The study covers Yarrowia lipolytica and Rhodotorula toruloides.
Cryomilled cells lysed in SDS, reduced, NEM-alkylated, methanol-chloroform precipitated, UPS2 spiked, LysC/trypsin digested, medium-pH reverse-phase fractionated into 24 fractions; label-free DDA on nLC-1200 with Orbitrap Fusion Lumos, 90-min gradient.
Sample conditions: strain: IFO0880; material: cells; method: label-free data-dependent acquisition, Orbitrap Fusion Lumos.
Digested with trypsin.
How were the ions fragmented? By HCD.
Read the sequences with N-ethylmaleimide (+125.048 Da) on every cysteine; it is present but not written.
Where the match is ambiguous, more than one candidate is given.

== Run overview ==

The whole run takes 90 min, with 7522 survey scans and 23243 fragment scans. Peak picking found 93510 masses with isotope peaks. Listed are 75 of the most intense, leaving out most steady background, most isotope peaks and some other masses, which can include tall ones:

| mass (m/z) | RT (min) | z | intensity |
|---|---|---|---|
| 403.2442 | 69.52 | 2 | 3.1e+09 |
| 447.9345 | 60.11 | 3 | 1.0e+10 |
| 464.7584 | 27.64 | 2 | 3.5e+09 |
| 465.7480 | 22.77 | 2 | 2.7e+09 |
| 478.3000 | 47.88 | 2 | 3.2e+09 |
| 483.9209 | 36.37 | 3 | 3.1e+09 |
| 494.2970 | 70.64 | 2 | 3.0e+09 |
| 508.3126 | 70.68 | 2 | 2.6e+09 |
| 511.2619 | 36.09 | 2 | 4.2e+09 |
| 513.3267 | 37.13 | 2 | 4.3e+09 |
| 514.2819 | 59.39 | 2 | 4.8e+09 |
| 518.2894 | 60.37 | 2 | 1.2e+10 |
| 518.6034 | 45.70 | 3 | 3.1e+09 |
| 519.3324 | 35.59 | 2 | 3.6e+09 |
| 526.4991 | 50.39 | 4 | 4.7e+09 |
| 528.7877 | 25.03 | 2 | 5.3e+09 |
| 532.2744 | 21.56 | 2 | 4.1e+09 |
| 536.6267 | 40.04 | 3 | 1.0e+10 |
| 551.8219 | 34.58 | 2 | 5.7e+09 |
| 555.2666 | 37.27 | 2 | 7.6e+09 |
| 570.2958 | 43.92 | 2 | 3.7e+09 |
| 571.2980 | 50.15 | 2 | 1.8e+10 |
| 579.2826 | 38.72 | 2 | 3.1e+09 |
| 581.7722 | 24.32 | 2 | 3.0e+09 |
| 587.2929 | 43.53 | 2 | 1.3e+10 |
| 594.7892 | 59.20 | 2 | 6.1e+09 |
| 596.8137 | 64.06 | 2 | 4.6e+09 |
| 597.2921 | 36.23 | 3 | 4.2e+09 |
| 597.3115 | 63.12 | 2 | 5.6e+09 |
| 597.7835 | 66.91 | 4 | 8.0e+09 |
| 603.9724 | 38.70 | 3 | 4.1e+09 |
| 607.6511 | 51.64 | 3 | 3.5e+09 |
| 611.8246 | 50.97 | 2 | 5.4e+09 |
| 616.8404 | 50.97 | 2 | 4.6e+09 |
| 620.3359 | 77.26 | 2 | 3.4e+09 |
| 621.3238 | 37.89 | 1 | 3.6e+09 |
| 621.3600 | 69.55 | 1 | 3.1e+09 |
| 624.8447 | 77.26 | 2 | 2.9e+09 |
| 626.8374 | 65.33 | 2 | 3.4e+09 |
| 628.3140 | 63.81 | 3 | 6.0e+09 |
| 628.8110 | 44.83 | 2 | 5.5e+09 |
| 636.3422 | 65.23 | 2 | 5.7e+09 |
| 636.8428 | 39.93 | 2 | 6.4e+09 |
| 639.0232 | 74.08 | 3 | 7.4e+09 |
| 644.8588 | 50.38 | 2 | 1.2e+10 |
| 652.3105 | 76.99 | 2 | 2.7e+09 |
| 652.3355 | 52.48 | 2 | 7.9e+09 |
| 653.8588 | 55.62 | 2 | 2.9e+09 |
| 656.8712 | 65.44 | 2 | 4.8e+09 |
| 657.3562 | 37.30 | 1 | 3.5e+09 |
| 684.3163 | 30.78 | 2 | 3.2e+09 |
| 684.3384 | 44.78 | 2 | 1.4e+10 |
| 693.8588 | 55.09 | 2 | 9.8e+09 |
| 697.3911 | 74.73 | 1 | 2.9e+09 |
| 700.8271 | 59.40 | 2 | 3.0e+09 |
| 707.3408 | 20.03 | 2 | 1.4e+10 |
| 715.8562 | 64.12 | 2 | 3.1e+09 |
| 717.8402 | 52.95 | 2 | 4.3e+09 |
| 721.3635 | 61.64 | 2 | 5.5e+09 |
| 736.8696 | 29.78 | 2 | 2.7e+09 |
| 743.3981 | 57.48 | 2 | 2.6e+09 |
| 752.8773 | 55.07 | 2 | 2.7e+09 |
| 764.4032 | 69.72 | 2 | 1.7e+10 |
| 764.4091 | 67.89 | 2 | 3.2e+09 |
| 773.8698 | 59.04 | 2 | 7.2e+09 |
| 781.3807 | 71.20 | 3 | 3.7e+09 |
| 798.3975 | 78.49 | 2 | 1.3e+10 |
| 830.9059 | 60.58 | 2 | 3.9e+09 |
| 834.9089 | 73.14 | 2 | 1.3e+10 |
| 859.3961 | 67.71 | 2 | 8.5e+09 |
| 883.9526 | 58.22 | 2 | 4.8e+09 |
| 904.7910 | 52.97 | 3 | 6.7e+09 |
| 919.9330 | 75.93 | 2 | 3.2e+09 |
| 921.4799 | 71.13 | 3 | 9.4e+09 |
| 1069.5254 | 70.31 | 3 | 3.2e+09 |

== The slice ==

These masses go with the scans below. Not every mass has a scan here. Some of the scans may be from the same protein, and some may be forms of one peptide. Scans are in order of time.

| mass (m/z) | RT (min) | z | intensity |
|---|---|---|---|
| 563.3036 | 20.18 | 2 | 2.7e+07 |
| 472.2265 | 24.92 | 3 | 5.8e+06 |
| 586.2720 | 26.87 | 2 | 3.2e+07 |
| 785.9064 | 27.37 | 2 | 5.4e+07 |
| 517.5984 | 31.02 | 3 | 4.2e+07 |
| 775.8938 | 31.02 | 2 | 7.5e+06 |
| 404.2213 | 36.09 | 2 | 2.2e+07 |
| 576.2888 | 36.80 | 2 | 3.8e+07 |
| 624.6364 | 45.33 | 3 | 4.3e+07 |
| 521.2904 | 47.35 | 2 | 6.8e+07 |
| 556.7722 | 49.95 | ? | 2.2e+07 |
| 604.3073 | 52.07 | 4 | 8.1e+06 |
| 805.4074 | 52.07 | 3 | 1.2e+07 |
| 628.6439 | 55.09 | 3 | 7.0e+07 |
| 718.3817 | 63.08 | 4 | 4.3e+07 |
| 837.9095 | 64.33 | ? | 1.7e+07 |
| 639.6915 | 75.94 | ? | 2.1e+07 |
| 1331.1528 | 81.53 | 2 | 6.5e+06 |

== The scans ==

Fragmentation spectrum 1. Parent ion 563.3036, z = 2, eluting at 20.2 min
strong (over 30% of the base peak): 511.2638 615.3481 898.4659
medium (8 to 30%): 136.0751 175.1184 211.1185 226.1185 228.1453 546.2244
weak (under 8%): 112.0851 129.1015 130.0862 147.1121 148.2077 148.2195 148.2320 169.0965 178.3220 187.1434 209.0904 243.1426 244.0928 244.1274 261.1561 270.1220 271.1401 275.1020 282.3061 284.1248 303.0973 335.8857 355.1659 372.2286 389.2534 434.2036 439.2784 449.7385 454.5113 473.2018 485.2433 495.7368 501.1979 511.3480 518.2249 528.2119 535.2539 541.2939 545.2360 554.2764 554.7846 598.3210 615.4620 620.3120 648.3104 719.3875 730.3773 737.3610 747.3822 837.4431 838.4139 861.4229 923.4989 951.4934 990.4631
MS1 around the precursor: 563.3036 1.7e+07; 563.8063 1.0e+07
Interpreted peaks:
175.1184: y1
389.2534: y3
615.3481: y5
730.3773: y6
898.4659: y8
449.7385: y8++
228.1453: b2
511.2638: b5
737.3610: b7
838.4139: b8
951.4934: b9
372.2286: y3-NH3
598.3210: y5-NH3
211.1185: b2-NH3
923.4989: a9
169.0965: int. PA
284.1248: int. PAD
Best hit: ARPADPETIR, 0.99

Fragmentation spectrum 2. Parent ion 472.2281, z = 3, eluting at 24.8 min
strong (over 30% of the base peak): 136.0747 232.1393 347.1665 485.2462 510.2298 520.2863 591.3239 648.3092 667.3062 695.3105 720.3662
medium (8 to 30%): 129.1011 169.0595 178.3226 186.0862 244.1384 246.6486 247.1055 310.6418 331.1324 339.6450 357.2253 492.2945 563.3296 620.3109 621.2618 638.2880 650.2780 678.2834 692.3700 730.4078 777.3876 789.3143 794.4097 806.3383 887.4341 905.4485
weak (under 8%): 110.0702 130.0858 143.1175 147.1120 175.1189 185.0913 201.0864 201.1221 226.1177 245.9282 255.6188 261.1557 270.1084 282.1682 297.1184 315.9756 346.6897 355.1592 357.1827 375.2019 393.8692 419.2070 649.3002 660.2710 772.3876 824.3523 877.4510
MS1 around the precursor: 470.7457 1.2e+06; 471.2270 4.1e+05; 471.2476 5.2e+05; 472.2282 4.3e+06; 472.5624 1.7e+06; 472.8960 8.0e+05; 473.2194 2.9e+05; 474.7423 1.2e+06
Interpreted peaks:
175.1189: y1
232.1393: y2
347.1665: y3
510.2298: y4
255.6188: y4++
638.2880: y5
695.3105: y6
824.3523: y7
244.1384: b2
357.2253: b3
520.2863: b4
591.3239: b5
720.3662: b6
777.3876: b7
905.4485: b8
247.1055: y4-NH3++
621.2618: y5-NH3
310.6418: y5-H2O++
678.2834: y6-NH3
339.6450: y6-NH3++
806.3383: y7-H2O
887.4341: b8-H2O
492.2945: a4
563.3296: a5
692.3700: a6
877.4510: a8
186.0862: int. GQ
201.0864: int. AE
136.0747: imm(Y)
Best hit: SRLYAEGQYDGR, 0.99

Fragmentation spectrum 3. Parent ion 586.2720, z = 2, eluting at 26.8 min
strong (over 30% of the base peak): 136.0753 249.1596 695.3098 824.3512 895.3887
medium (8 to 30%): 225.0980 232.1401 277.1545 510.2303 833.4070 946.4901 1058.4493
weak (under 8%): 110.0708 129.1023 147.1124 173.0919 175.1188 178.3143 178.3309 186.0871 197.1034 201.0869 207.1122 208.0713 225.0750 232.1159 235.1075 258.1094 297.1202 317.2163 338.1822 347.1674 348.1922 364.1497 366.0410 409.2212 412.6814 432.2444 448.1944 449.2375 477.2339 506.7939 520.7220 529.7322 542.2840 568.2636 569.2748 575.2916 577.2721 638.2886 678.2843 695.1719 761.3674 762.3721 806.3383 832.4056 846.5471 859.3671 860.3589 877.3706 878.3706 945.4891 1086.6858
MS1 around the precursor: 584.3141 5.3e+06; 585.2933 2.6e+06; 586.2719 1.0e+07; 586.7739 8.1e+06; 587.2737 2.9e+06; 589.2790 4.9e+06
Against scan 2, this peptide measures about 243.13 Da lighter. Recurring here: that scan's y1, y2, y3, y4, y5, y6 and y7. Shifted by that mass: scan 2's b4 to 277.1545 (b2 here), b5 to 348.1922 (b3 here), b6 to 477.2339 (b4 here).
Interpreted peaks:
175.1188: y1
232.1401: y2
347.1674: y3
510.2303: y4
638.2886: y5
695.3098: y6
824.3512: y7
412.6814: y7++
895.3887: y8
448.1944: y8++
1058.4493: y9
529.7322: y9++
277.1545: b2
348.1922: b3
477.2339: b4
678.2843: y6-NH3
806.3383: y7-H2O
877.3706: y8-H2O
878.3706: y8-NH3
520.7220: y9-H2O++
249.1596: a2
449.2375: a4
577.2721: precursor-H2O++
173.0919: int. AE-CO
186.0871: int. GQ
201.0869: int. AE
207.1122: int. YA-CO
235.1075: int. YA
258.1094: int. AEG
364.1497: int. YAE
136.0753: imm(Y)
Best hit: LYAEGQYDGR, 0.99

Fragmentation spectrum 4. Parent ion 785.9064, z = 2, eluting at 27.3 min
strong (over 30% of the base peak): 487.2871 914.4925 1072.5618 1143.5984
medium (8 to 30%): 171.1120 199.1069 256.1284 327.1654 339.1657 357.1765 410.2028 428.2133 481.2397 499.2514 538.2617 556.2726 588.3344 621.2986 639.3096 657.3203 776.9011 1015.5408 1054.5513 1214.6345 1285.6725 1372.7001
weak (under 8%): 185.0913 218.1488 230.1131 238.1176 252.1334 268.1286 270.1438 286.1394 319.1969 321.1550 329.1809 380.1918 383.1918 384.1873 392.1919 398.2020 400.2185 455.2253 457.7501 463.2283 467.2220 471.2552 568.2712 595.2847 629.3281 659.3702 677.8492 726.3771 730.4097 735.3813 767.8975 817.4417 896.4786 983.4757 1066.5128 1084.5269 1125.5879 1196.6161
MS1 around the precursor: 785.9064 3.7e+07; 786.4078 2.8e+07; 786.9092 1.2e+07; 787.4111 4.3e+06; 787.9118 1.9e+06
Interpreted peaks:
218.1488: y2
319.1969: y3
487.2871: y5
588.3344: y6
659.3702: y7
730.4097: y8
817.4417: y9
914.4925: y10
457.7501: y10++
1015.5408: y11
1072.5618: y12
1143.5984: y13
1214.6345: y14
1285.6725: y15
1372.7001: y16
735.3813: y17++
199.1069: b2
286.1394: b3
357.1765: b4
428.2133: b5
499.2514: b6
556.2726: b7
657.3203: b8
983.4757: b12
1084.5269: b13
400.2185: y9-H2O++
896.4786: y10-H2O
1054.5513: y12-H2O
1125.5879: y13-H2O
1196.6161: y14-H2O
677.8492: y16-H2O++
726.3771: y17-H2O++
268.1286: b3-H2O
339.1657: b4-H2O
410.2028: b5-H2O
481.2397: b6-H2O
538.2617: b7-H2O
639.3096: b8-H2O
1066.5128: b13-H2O
171.1120: a2
329.1809: a4
471.2552: a6
629.3281: a8
776.9011: precursor-H2O++
185.0913: int. PS
230.1131: int. SAA
238.1176: int. PSA-H2O
252.1334: int. ATP-H2O
256.1284: int. PSA
270.1438: int. ATP
327.1654: int. PSAA
398.2020: int. PSAAA
455.2253: int. PSAAAG
Best hit: TPSAAAGTPSAATPATAK, 0.99

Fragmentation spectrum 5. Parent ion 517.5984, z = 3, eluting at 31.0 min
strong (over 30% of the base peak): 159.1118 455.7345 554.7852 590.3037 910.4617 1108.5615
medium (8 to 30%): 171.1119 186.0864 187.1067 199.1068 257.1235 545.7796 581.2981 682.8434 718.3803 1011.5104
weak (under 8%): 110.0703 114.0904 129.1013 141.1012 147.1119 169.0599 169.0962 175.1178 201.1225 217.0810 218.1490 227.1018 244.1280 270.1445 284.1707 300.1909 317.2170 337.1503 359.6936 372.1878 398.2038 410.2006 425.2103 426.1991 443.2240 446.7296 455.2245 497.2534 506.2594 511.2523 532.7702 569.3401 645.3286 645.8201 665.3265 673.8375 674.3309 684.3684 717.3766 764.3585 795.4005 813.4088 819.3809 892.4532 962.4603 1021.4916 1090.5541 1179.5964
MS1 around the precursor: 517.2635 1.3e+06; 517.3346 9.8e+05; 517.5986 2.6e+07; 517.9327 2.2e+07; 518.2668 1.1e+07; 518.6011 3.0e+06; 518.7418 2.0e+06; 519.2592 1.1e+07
Interpreted peaks:
147.1119: y1
284.1707: y2
569.3401: y5
684.3684: y6
813.4088: y7
910.4617: y8
455.7345: y8++
1011.5104: y9
506.2594: y9++
1108.5615: y10
554.7852: y10++
1179.5964: y11
590.3037: y11++
682.8434: y13++
187.1067: b2
244.1280: b3
372.1878: b4
443.2240: b5
129.1013: y1-H2O
795.4005: y7-H2O
398.2038: y7-H2O++
892.4532: y8-H2O
446.7296: y8-H2O++
497.2534: y9-H2O++
1090.5541: y10-H2O
545.7796: y10-H2O++
581.2981: y11-H2O++
645.3286: y12-H2O++
645.8201: y12-NH3++
673.8375: y13-H2O++
674.3309: y13-NH3++
169.0962: b2-H2O
425.2103: b5-H2O
426.1991: b5-NH3
159.1118: a2
171.1119: int. PT-CO
186.0864: int. GQ
199.1068: int. PT
217.0810: int. DT
227.1018: int. PE
257.1235: int. GQA
270.1445: int. APT
110.0703: imm(H)
Best hit: SVGQAPTPEDTALHK, 0.99

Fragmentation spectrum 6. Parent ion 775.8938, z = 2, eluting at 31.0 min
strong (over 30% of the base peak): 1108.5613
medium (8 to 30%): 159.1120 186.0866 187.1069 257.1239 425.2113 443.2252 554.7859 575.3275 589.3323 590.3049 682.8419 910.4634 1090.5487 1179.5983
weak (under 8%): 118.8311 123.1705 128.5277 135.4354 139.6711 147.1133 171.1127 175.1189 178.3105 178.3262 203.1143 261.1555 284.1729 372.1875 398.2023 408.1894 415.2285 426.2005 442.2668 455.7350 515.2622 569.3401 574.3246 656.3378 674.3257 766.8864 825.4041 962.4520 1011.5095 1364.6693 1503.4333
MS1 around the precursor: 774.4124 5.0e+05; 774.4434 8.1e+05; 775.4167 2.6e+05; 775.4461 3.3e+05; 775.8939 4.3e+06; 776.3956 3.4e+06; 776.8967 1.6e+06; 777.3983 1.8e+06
The same neutral mass as scan 5, at another charge and at about the same time. Shared peaks include that scan's y8, y8++, y9, y10, y10++, y11, y11++ and y13++.
Interpreted peaks:
147.1133: y1
284.1729: y2
569.3401: y5
910.4634: y8
455.7350: y8++
1011.5095: y9
1108.5613: y10
554.7859: y10++
1179.5983: y11
590.3049: y11++
1364.6693: y13
682.8419: y13++
187.1069: b2
372.1875: b4
443.2252: b5
398.2023: y7-H2O++
1090.5487: y10-H2O
674.3257: y13-NH3++
425.2113: b5-H2O
426.2005: b5-NH3
159.1120: a2
415.2285: a5
766.8864: precursor-H2O++
186.0866: int. GQ
257.1239: int. GQA
Best hit: SVGQAPTPEDTALHK, 0.99

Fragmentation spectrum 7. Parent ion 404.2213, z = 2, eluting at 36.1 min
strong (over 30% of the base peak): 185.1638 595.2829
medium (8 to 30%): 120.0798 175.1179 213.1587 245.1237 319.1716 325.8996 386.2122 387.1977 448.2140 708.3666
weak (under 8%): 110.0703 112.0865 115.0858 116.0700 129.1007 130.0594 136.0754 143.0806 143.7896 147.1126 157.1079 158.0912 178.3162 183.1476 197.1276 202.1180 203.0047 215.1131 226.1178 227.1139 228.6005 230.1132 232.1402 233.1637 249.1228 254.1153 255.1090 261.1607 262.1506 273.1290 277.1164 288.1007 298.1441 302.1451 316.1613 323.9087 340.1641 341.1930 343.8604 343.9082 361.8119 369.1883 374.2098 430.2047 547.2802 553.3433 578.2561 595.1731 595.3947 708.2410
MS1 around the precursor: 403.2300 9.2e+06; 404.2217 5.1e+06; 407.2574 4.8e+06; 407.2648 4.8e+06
Interpreted peaks:
175.1179: y1
232.1402: y2
319.1716: y3
448.2140: y4
595.2829: y5
298.1441: y5++
708.3666: y6
213.1587: b2
157.1079: y1-H2O
158.0912: y1-NH3
215.1131: y2-NH3
302.1451: y3-NH3
430.2047: y4-H2O
578.2561: y5-NH3
185.1638: a2
233.1637: int. LF-CO
249.1228: int. FE-CO
261.1607: int. LF
277.1164: int. FE
112.0865: imm(R-NH3)
120.0798: imm(F)
Best hit: VLFESGR, 0.99

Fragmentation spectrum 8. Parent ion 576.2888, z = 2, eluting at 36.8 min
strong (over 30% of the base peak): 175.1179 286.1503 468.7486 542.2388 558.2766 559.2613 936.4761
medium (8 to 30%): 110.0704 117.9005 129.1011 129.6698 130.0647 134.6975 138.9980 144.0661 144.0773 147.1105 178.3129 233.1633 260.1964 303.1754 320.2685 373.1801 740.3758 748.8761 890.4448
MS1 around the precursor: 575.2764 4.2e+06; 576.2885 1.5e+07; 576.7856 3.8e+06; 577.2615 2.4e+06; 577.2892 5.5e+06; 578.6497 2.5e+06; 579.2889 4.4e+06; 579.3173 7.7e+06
Interpreted peaks: none
Best hit: no confident match

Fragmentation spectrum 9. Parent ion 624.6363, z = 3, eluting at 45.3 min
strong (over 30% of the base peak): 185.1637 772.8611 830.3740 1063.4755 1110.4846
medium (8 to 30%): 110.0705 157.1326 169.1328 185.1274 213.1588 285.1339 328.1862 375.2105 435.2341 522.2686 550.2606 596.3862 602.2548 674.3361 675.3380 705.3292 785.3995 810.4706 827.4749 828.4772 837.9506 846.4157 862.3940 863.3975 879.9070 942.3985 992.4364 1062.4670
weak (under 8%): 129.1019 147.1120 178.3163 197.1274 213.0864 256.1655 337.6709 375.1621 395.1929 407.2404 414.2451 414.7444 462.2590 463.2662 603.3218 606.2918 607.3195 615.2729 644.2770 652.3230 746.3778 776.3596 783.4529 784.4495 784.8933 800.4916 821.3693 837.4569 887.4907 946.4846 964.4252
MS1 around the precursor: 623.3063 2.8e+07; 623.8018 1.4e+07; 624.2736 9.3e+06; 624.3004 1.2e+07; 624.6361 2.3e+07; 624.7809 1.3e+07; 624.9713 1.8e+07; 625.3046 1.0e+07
Interpreted peaks:
147.1120: y1
942.3985: y8
1110.4846: y10
772.8611: y14++
830.3740: y15++
879.9070: y16++
213.1588: b2
328.1862: b3
863.3975: b16++
129.1019: y1-H2O
615.2729: y11-H2O++
821.3693: y15-H2O++
185.1637: a2
213.0864: int. DP
435.2341: int. PSLH
603.3218: int. PSLHPA
110.0705: imm(H)
Best hit: LVDPSLHPAPSNGPDCK, 0.90

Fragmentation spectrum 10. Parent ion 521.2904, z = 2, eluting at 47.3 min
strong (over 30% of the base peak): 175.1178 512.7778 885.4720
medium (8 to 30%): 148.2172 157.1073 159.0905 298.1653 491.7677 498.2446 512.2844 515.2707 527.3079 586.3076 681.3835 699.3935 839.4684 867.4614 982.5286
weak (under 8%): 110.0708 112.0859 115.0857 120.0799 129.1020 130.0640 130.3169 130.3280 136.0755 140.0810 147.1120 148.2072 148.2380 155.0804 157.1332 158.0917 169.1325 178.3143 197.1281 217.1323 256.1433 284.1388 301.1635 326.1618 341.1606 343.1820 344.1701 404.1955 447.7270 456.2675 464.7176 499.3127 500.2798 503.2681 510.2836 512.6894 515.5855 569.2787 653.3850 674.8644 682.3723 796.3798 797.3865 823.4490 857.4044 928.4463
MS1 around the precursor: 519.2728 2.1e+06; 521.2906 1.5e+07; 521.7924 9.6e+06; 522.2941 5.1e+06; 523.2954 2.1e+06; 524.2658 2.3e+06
Interpreted peaks:
175.1178: y1
515.2707: y4
586.3076: y5
699.3935: y6
885.4720: y7
343.1820: b2
456.2675: b3
527.3079: b4
681.3835: b6
867.4614: b7
157.1073: y1-H2O
158.0917: y1-NH3
344.1701: y2-NH3
498.2446: y4-NH3
569.2787: y5-NH3
682.3723: y6-NH3
326.1618: b2-NH3
510.2836: b4-NH3
499.3127: a4
653.3850: a6
839.4684: a7
512.2844: precursor-H2O++
512.7778: precursor-NH3++
155.0804: int. PG
341.1606: int. PGW
112.0859: imm(R-NH3)
159.0905: imm(W)
Best hit: RWLAPGWR, 0.99

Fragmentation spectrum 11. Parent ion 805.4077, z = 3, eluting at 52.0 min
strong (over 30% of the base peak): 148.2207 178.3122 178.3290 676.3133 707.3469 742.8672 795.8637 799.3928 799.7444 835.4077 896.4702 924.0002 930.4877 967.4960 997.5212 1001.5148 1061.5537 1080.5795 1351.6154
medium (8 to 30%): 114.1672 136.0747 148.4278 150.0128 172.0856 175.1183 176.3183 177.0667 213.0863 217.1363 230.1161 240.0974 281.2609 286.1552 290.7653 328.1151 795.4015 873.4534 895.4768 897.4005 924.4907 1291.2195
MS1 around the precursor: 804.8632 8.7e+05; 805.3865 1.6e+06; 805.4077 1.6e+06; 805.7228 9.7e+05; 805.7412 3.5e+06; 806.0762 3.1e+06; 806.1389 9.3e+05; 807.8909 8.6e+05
Interpreted peaks:
175.1183: y1
930.4877: y8
1001.5148: y9
924.0002: y17++
997.5212: y18++
1061.5537: y19++
707.3469: b12++
742.8672: b13++
799.3928: precursor-H2O+++
136.0747: imm(Y)
Best hit: EYQFTHRPTPGVAPDVLTETR, 0.90

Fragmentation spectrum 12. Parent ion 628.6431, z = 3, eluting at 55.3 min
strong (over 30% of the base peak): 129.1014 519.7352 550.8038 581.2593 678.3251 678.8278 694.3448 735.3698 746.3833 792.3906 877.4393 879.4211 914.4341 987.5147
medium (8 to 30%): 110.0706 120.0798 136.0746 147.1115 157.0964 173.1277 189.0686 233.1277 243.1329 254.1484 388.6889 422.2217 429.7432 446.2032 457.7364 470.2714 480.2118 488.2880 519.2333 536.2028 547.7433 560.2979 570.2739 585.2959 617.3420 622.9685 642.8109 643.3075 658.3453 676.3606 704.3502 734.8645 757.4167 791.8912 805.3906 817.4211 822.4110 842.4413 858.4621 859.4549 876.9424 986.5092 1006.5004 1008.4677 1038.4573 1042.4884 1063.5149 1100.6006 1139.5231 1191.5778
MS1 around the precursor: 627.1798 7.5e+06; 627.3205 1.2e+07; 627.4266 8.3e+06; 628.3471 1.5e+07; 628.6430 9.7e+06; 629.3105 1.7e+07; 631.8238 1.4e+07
Interpreted peaks: none
Best hit: unassigned

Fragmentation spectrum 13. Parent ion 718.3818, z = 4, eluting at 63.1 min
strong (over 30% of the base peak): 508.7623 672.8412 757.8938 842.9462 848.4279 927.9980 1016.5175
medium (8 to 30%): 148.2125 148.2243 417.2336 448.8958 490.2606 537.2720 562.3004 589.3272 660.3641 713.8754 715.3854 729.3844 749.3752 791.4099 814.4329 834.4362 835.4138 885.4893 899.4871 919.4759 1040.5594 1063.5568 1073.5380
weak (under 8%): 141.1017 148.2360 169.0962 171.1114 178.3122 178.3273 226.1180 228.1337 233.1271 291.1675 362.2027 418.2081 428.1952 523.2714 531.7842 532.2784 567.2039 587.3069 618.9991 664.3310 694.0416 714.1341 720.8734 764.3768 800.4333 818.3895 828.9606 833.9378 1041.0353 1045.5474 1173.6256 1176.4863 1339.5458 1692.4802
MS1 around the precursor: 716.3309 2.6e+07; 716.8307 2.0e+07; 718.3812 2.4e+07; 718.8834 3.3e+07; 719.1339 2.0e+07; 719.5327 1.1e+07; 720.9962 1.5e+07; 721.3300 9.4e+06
Interpreted peaks:
291.1675: y3
362.2027: y4
490.2606: y6
589.3272: y7
660.3641: y8
791.4099: y9
848.4279: y10
919.4759: y11
1016.5175: y12
508.7623: y12++
1073.5380: y13
537.2720: y13++
764.3768: b7
835.4138: b8
418.2081: b8++
1045.5474: b10
587.3069: b11++
672.8412: b13++
448.8958: b13+++
729.3844: b14++
757.8938: b15++
814.4329: b16++
842.9462: b17++
562.3004: b17+++
899.4871: b18++
927.9980: b19++
618.9991: b19+++
1040.5594: b22++
694.0416: b22+++
818.3895: b8-NH3
664.3310: b13-NH3++
720.8734: b14-NH3++
749.3752: b15-NH3++
833.9378: b17-H2O++
834.4362: b17-NH3++
713.8754: precursor-H2O++++
141.1017: int. PA-CO
169.0962: int. PA
171.1114: int. GI
226.1180: int. GPA
228.1337: int. GIG
428.1952: int. PAGMA
Best hit: QRPASSHAPLQNGIGLGLGPAGMAVGAASGK, 0.99

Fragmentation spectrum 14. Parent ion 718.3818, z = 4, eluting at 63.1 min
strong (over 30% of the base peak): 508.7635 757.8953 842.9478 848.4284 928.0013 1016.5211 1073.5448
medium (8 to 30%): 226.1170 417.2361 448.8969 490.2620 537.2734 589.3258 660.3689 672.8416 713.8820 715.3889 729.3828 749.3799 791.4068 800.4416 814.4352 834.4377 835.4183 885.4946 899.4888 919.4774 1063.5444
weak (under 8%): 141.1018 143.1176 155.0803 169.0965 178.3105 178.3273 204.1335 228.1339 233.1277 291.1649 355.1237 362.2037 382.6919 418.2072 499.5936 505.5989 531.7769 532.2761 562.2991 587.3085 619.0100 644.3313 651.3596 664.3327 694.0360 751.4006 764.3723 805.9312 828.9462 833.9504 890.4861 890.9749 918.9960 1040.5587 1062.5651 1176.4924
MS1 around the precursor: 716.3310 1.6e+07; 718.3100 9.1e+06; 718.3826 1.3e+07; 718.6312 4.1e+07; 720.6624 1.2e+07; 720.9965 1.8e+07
The same precursor as scan 13 and at about the same time. Recurring here: that scan's y8, y9, y10, y11, y12, y12++, y13 and y13++.
Interpreted peaks:
204.1335: y2
291.1649: y3
362.2037: y4
490.2620: y6
589.3258: y7
660.3689: y8
791.4068: y9
848.4284: y10
919.4774: y11
1016.5211: y12
508.7635: y12++
1073.5448: y13
537.2734: y13++
764.3723: b7
382.6919: b7++
835.4183: b8
418.2072: b8++
587.3085: b11++
644.3313: b12++
672.8416: b13++
448.8969: b13+++
729.3828: b14++
757.8953: b15++
505.5989: b15+++
814.4352: b16++
842.9478: b17++
562.2991: b17+++
899.4888: b18++
928.0013: b19++
619.0100: b19+++
651.3596: b20+++
1040.5587: b22++
694.0360: b22+++
664.3327: b13-NH3++
749.3799: b15-NH3++
805.9312: b16-NH3++
833.9504: b17-H2O++
834.4377: b17-NH3++
890.4861: b18-H2O++
890.9749: b18-NH3++
918.9960: b19-H2O++
713.8820: precursor-H2O++++
141.1018: int. PA-CO
155.0803: int. GP
169.0965: int. PA
226.1170: int. GPA
228.1339: int. GIG
Best hit: QRPASSHAPLQNGIGLGLGPAGMAVGAASGK, 0.99

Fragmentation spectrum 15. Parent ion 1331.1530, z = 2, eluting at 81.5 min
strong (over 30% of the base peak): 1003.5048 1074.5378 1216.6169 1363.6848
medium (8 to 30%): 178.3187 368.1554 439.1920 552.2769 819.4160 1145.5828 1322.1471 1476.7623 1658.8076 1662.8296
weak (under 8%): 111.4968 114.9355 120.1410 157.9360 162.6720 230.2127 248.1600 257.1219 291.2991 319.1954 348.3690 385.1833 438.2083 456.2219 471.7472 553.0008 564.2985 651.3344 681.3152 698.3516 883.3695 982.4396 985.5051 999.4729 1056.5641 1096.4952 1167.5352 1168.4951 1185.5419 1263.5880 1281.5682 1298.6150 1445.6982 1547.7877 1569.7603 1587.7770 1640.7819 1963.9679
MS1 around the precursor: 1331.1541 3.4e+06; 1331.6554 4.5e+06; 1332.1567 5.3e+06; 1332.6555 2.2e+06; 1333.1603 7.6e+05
Interpreted peaks:
248.1600: y2
319.1954: y3
564.2985: y6
651.3344: y7
819.4160: y9
1003.5048: y11
1074.5378: y12
1145.5828: y13
1216.6169: y14
1363.6848: y15
1476.7623: y16
1547.7877: y17
1662.8296: y18
1963.9679: y21
257.1219: b2
385.1833: b3
456.2219: b4
698.3516: b6
999.4729: b9
1185.5419: b11
1298.6150: b12
1445.6982: b13
1587.7770: b15
1658.8076: b16
985.5051: y11-H2O
368.1554: b3-NH3
438.2083: b4-H2O
439.1920: b4-NH3
552.2769: b5-NH3
681.3152: b6-NH3
883.3695: b8-NH3
982.4396: b9-NH3
1096.4952: b10-H2O
1167.5352: b11-H2O
1168.4951: b11-NH3
1569.7603: b15-H2O
1640.7819: b16-H2O
1322.1471: precursor-H2O++
Best hit: QQQALESDVDALFAAAPSPASSSAATK, 0.99

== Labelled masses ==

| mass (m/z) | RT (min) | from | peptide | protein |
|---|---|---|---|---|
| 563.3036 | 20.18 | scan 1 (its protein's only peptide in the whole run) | ARPADPETIR | MICOS complex subunit (A0A0K3CTC8) (rests on one peptide) |
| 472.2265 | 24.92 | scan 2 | SRLYAEGQYDGR | BY PROTMAP: gi|472581932|gb|EMS19640.1| threonine aldolase [Rhodosporidium toruloides NP11] gi|647394978|emb|CDR36214.1| RHTO0S01e16754g1_1 [Rhodosporidium toruloides] (A0A0K3C5G1) |
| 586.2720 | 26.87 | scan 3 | LYAEGQYDGR | BY PROTMAP: gi|472581932|gb|EMS19640.1| threonine aldolase [Rhodosporidium toruloides NP11] gi|647394978|emb|CDR36214.1| RHTO0S01e16754g1_1 [Rhodosporidium toruloides] (A0A0K3C5G1) |
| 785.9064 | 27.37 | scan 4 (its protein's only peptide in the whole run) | TPSAAAGTPSAATPATAK | Uncharacterized protein (A0A0K3CIT3) (rests on one peptide) |
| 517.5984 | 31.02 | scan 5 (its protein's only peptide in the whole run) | SVGQAPTPEDTALHK | COP9 signalosome complex subunit 6 (A0A2T0AHL8) (rests on one peptide) |
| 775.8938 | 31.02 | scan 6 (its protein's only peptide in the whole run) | SVGQAPTPEDTALHK | COP9 signalosome complex subunit 6 (A0A2T0AHL8) (rests on one peptide) |
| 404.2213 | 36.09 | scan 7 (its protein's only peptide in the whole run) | VLFESGR | Complex 1 LYR protein (A0A0K3CC77) (rests on one peptide) |
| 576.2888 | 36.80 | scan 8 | unlabelled | - |
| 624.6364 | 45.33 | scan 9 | LVDPSLHPAPSNGPDCK | Zn(2)-C6 fungal-type domain-containing protein (A0A2T0AJC4) |
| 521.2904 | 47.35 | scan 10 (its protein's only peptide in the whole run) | RWLAPGWR | Tyrosine aminotransferase (A0A2T0A5M2) (rests on one peptide) |
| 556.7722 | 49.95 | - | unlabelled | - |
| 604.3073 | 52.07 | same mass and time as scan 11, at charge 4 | EYQFTHRPTPGVAPDVLTETR | Zn(2)-C6 fungal-type domain-containing protein (A0A2T0AJC4) |
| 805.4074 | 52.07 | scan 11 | EYQFTHRPTPGVAPDVLTETR | Zn(2)-C6 fungal-type domain-containing protein (A0A2T0AJC4) |
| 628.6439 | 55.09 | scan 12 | unlabelled | - |
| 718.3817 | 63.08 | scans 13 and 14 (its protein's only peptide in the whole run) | QRPASSHAPLQNGIGLGLGPAGMAVGAASGK | ubiquitinyl hydrolase 1 (A0A0K3C7C3) (rests on one peptide) |
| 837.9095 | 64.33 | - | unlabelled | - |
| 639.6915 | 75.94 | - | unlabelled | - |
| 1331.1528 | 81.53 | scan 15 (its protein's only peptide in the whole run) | QQQALESDVDALFAAAPSPASSSAATK | BY PROTMAP: gi|342318908|gb|EGU10864.1| RNA binding protein [Rhodotorula glutinis ATCC 204091] (A0A0K3CPZ8) (rests on one peptide) |

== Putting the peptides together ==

- Scans 2 and 3: 2 peptides of BY PROTMAP: gi|472581932|gb|EMS19640.1| threonine aldolase [Rhodosporidium toruloides NP11] gi|647394978|emb|CDR36214.1| RHTO0S01e16754g1_1 [Rhodosporidium toruloides] (FGENESH: predicted gene_1.765, A0A0K3C5G1). These scans cover residues 403-414 of its 428 residues.
- Scans 9 and 11: 2 peptides of Zn(2)-C6 fungal-type domain-containing protein (AAT19DRAFT_9164, A0A2T0AJC4). These scans cover residues 566-586 and 721-737 of its 837 residues.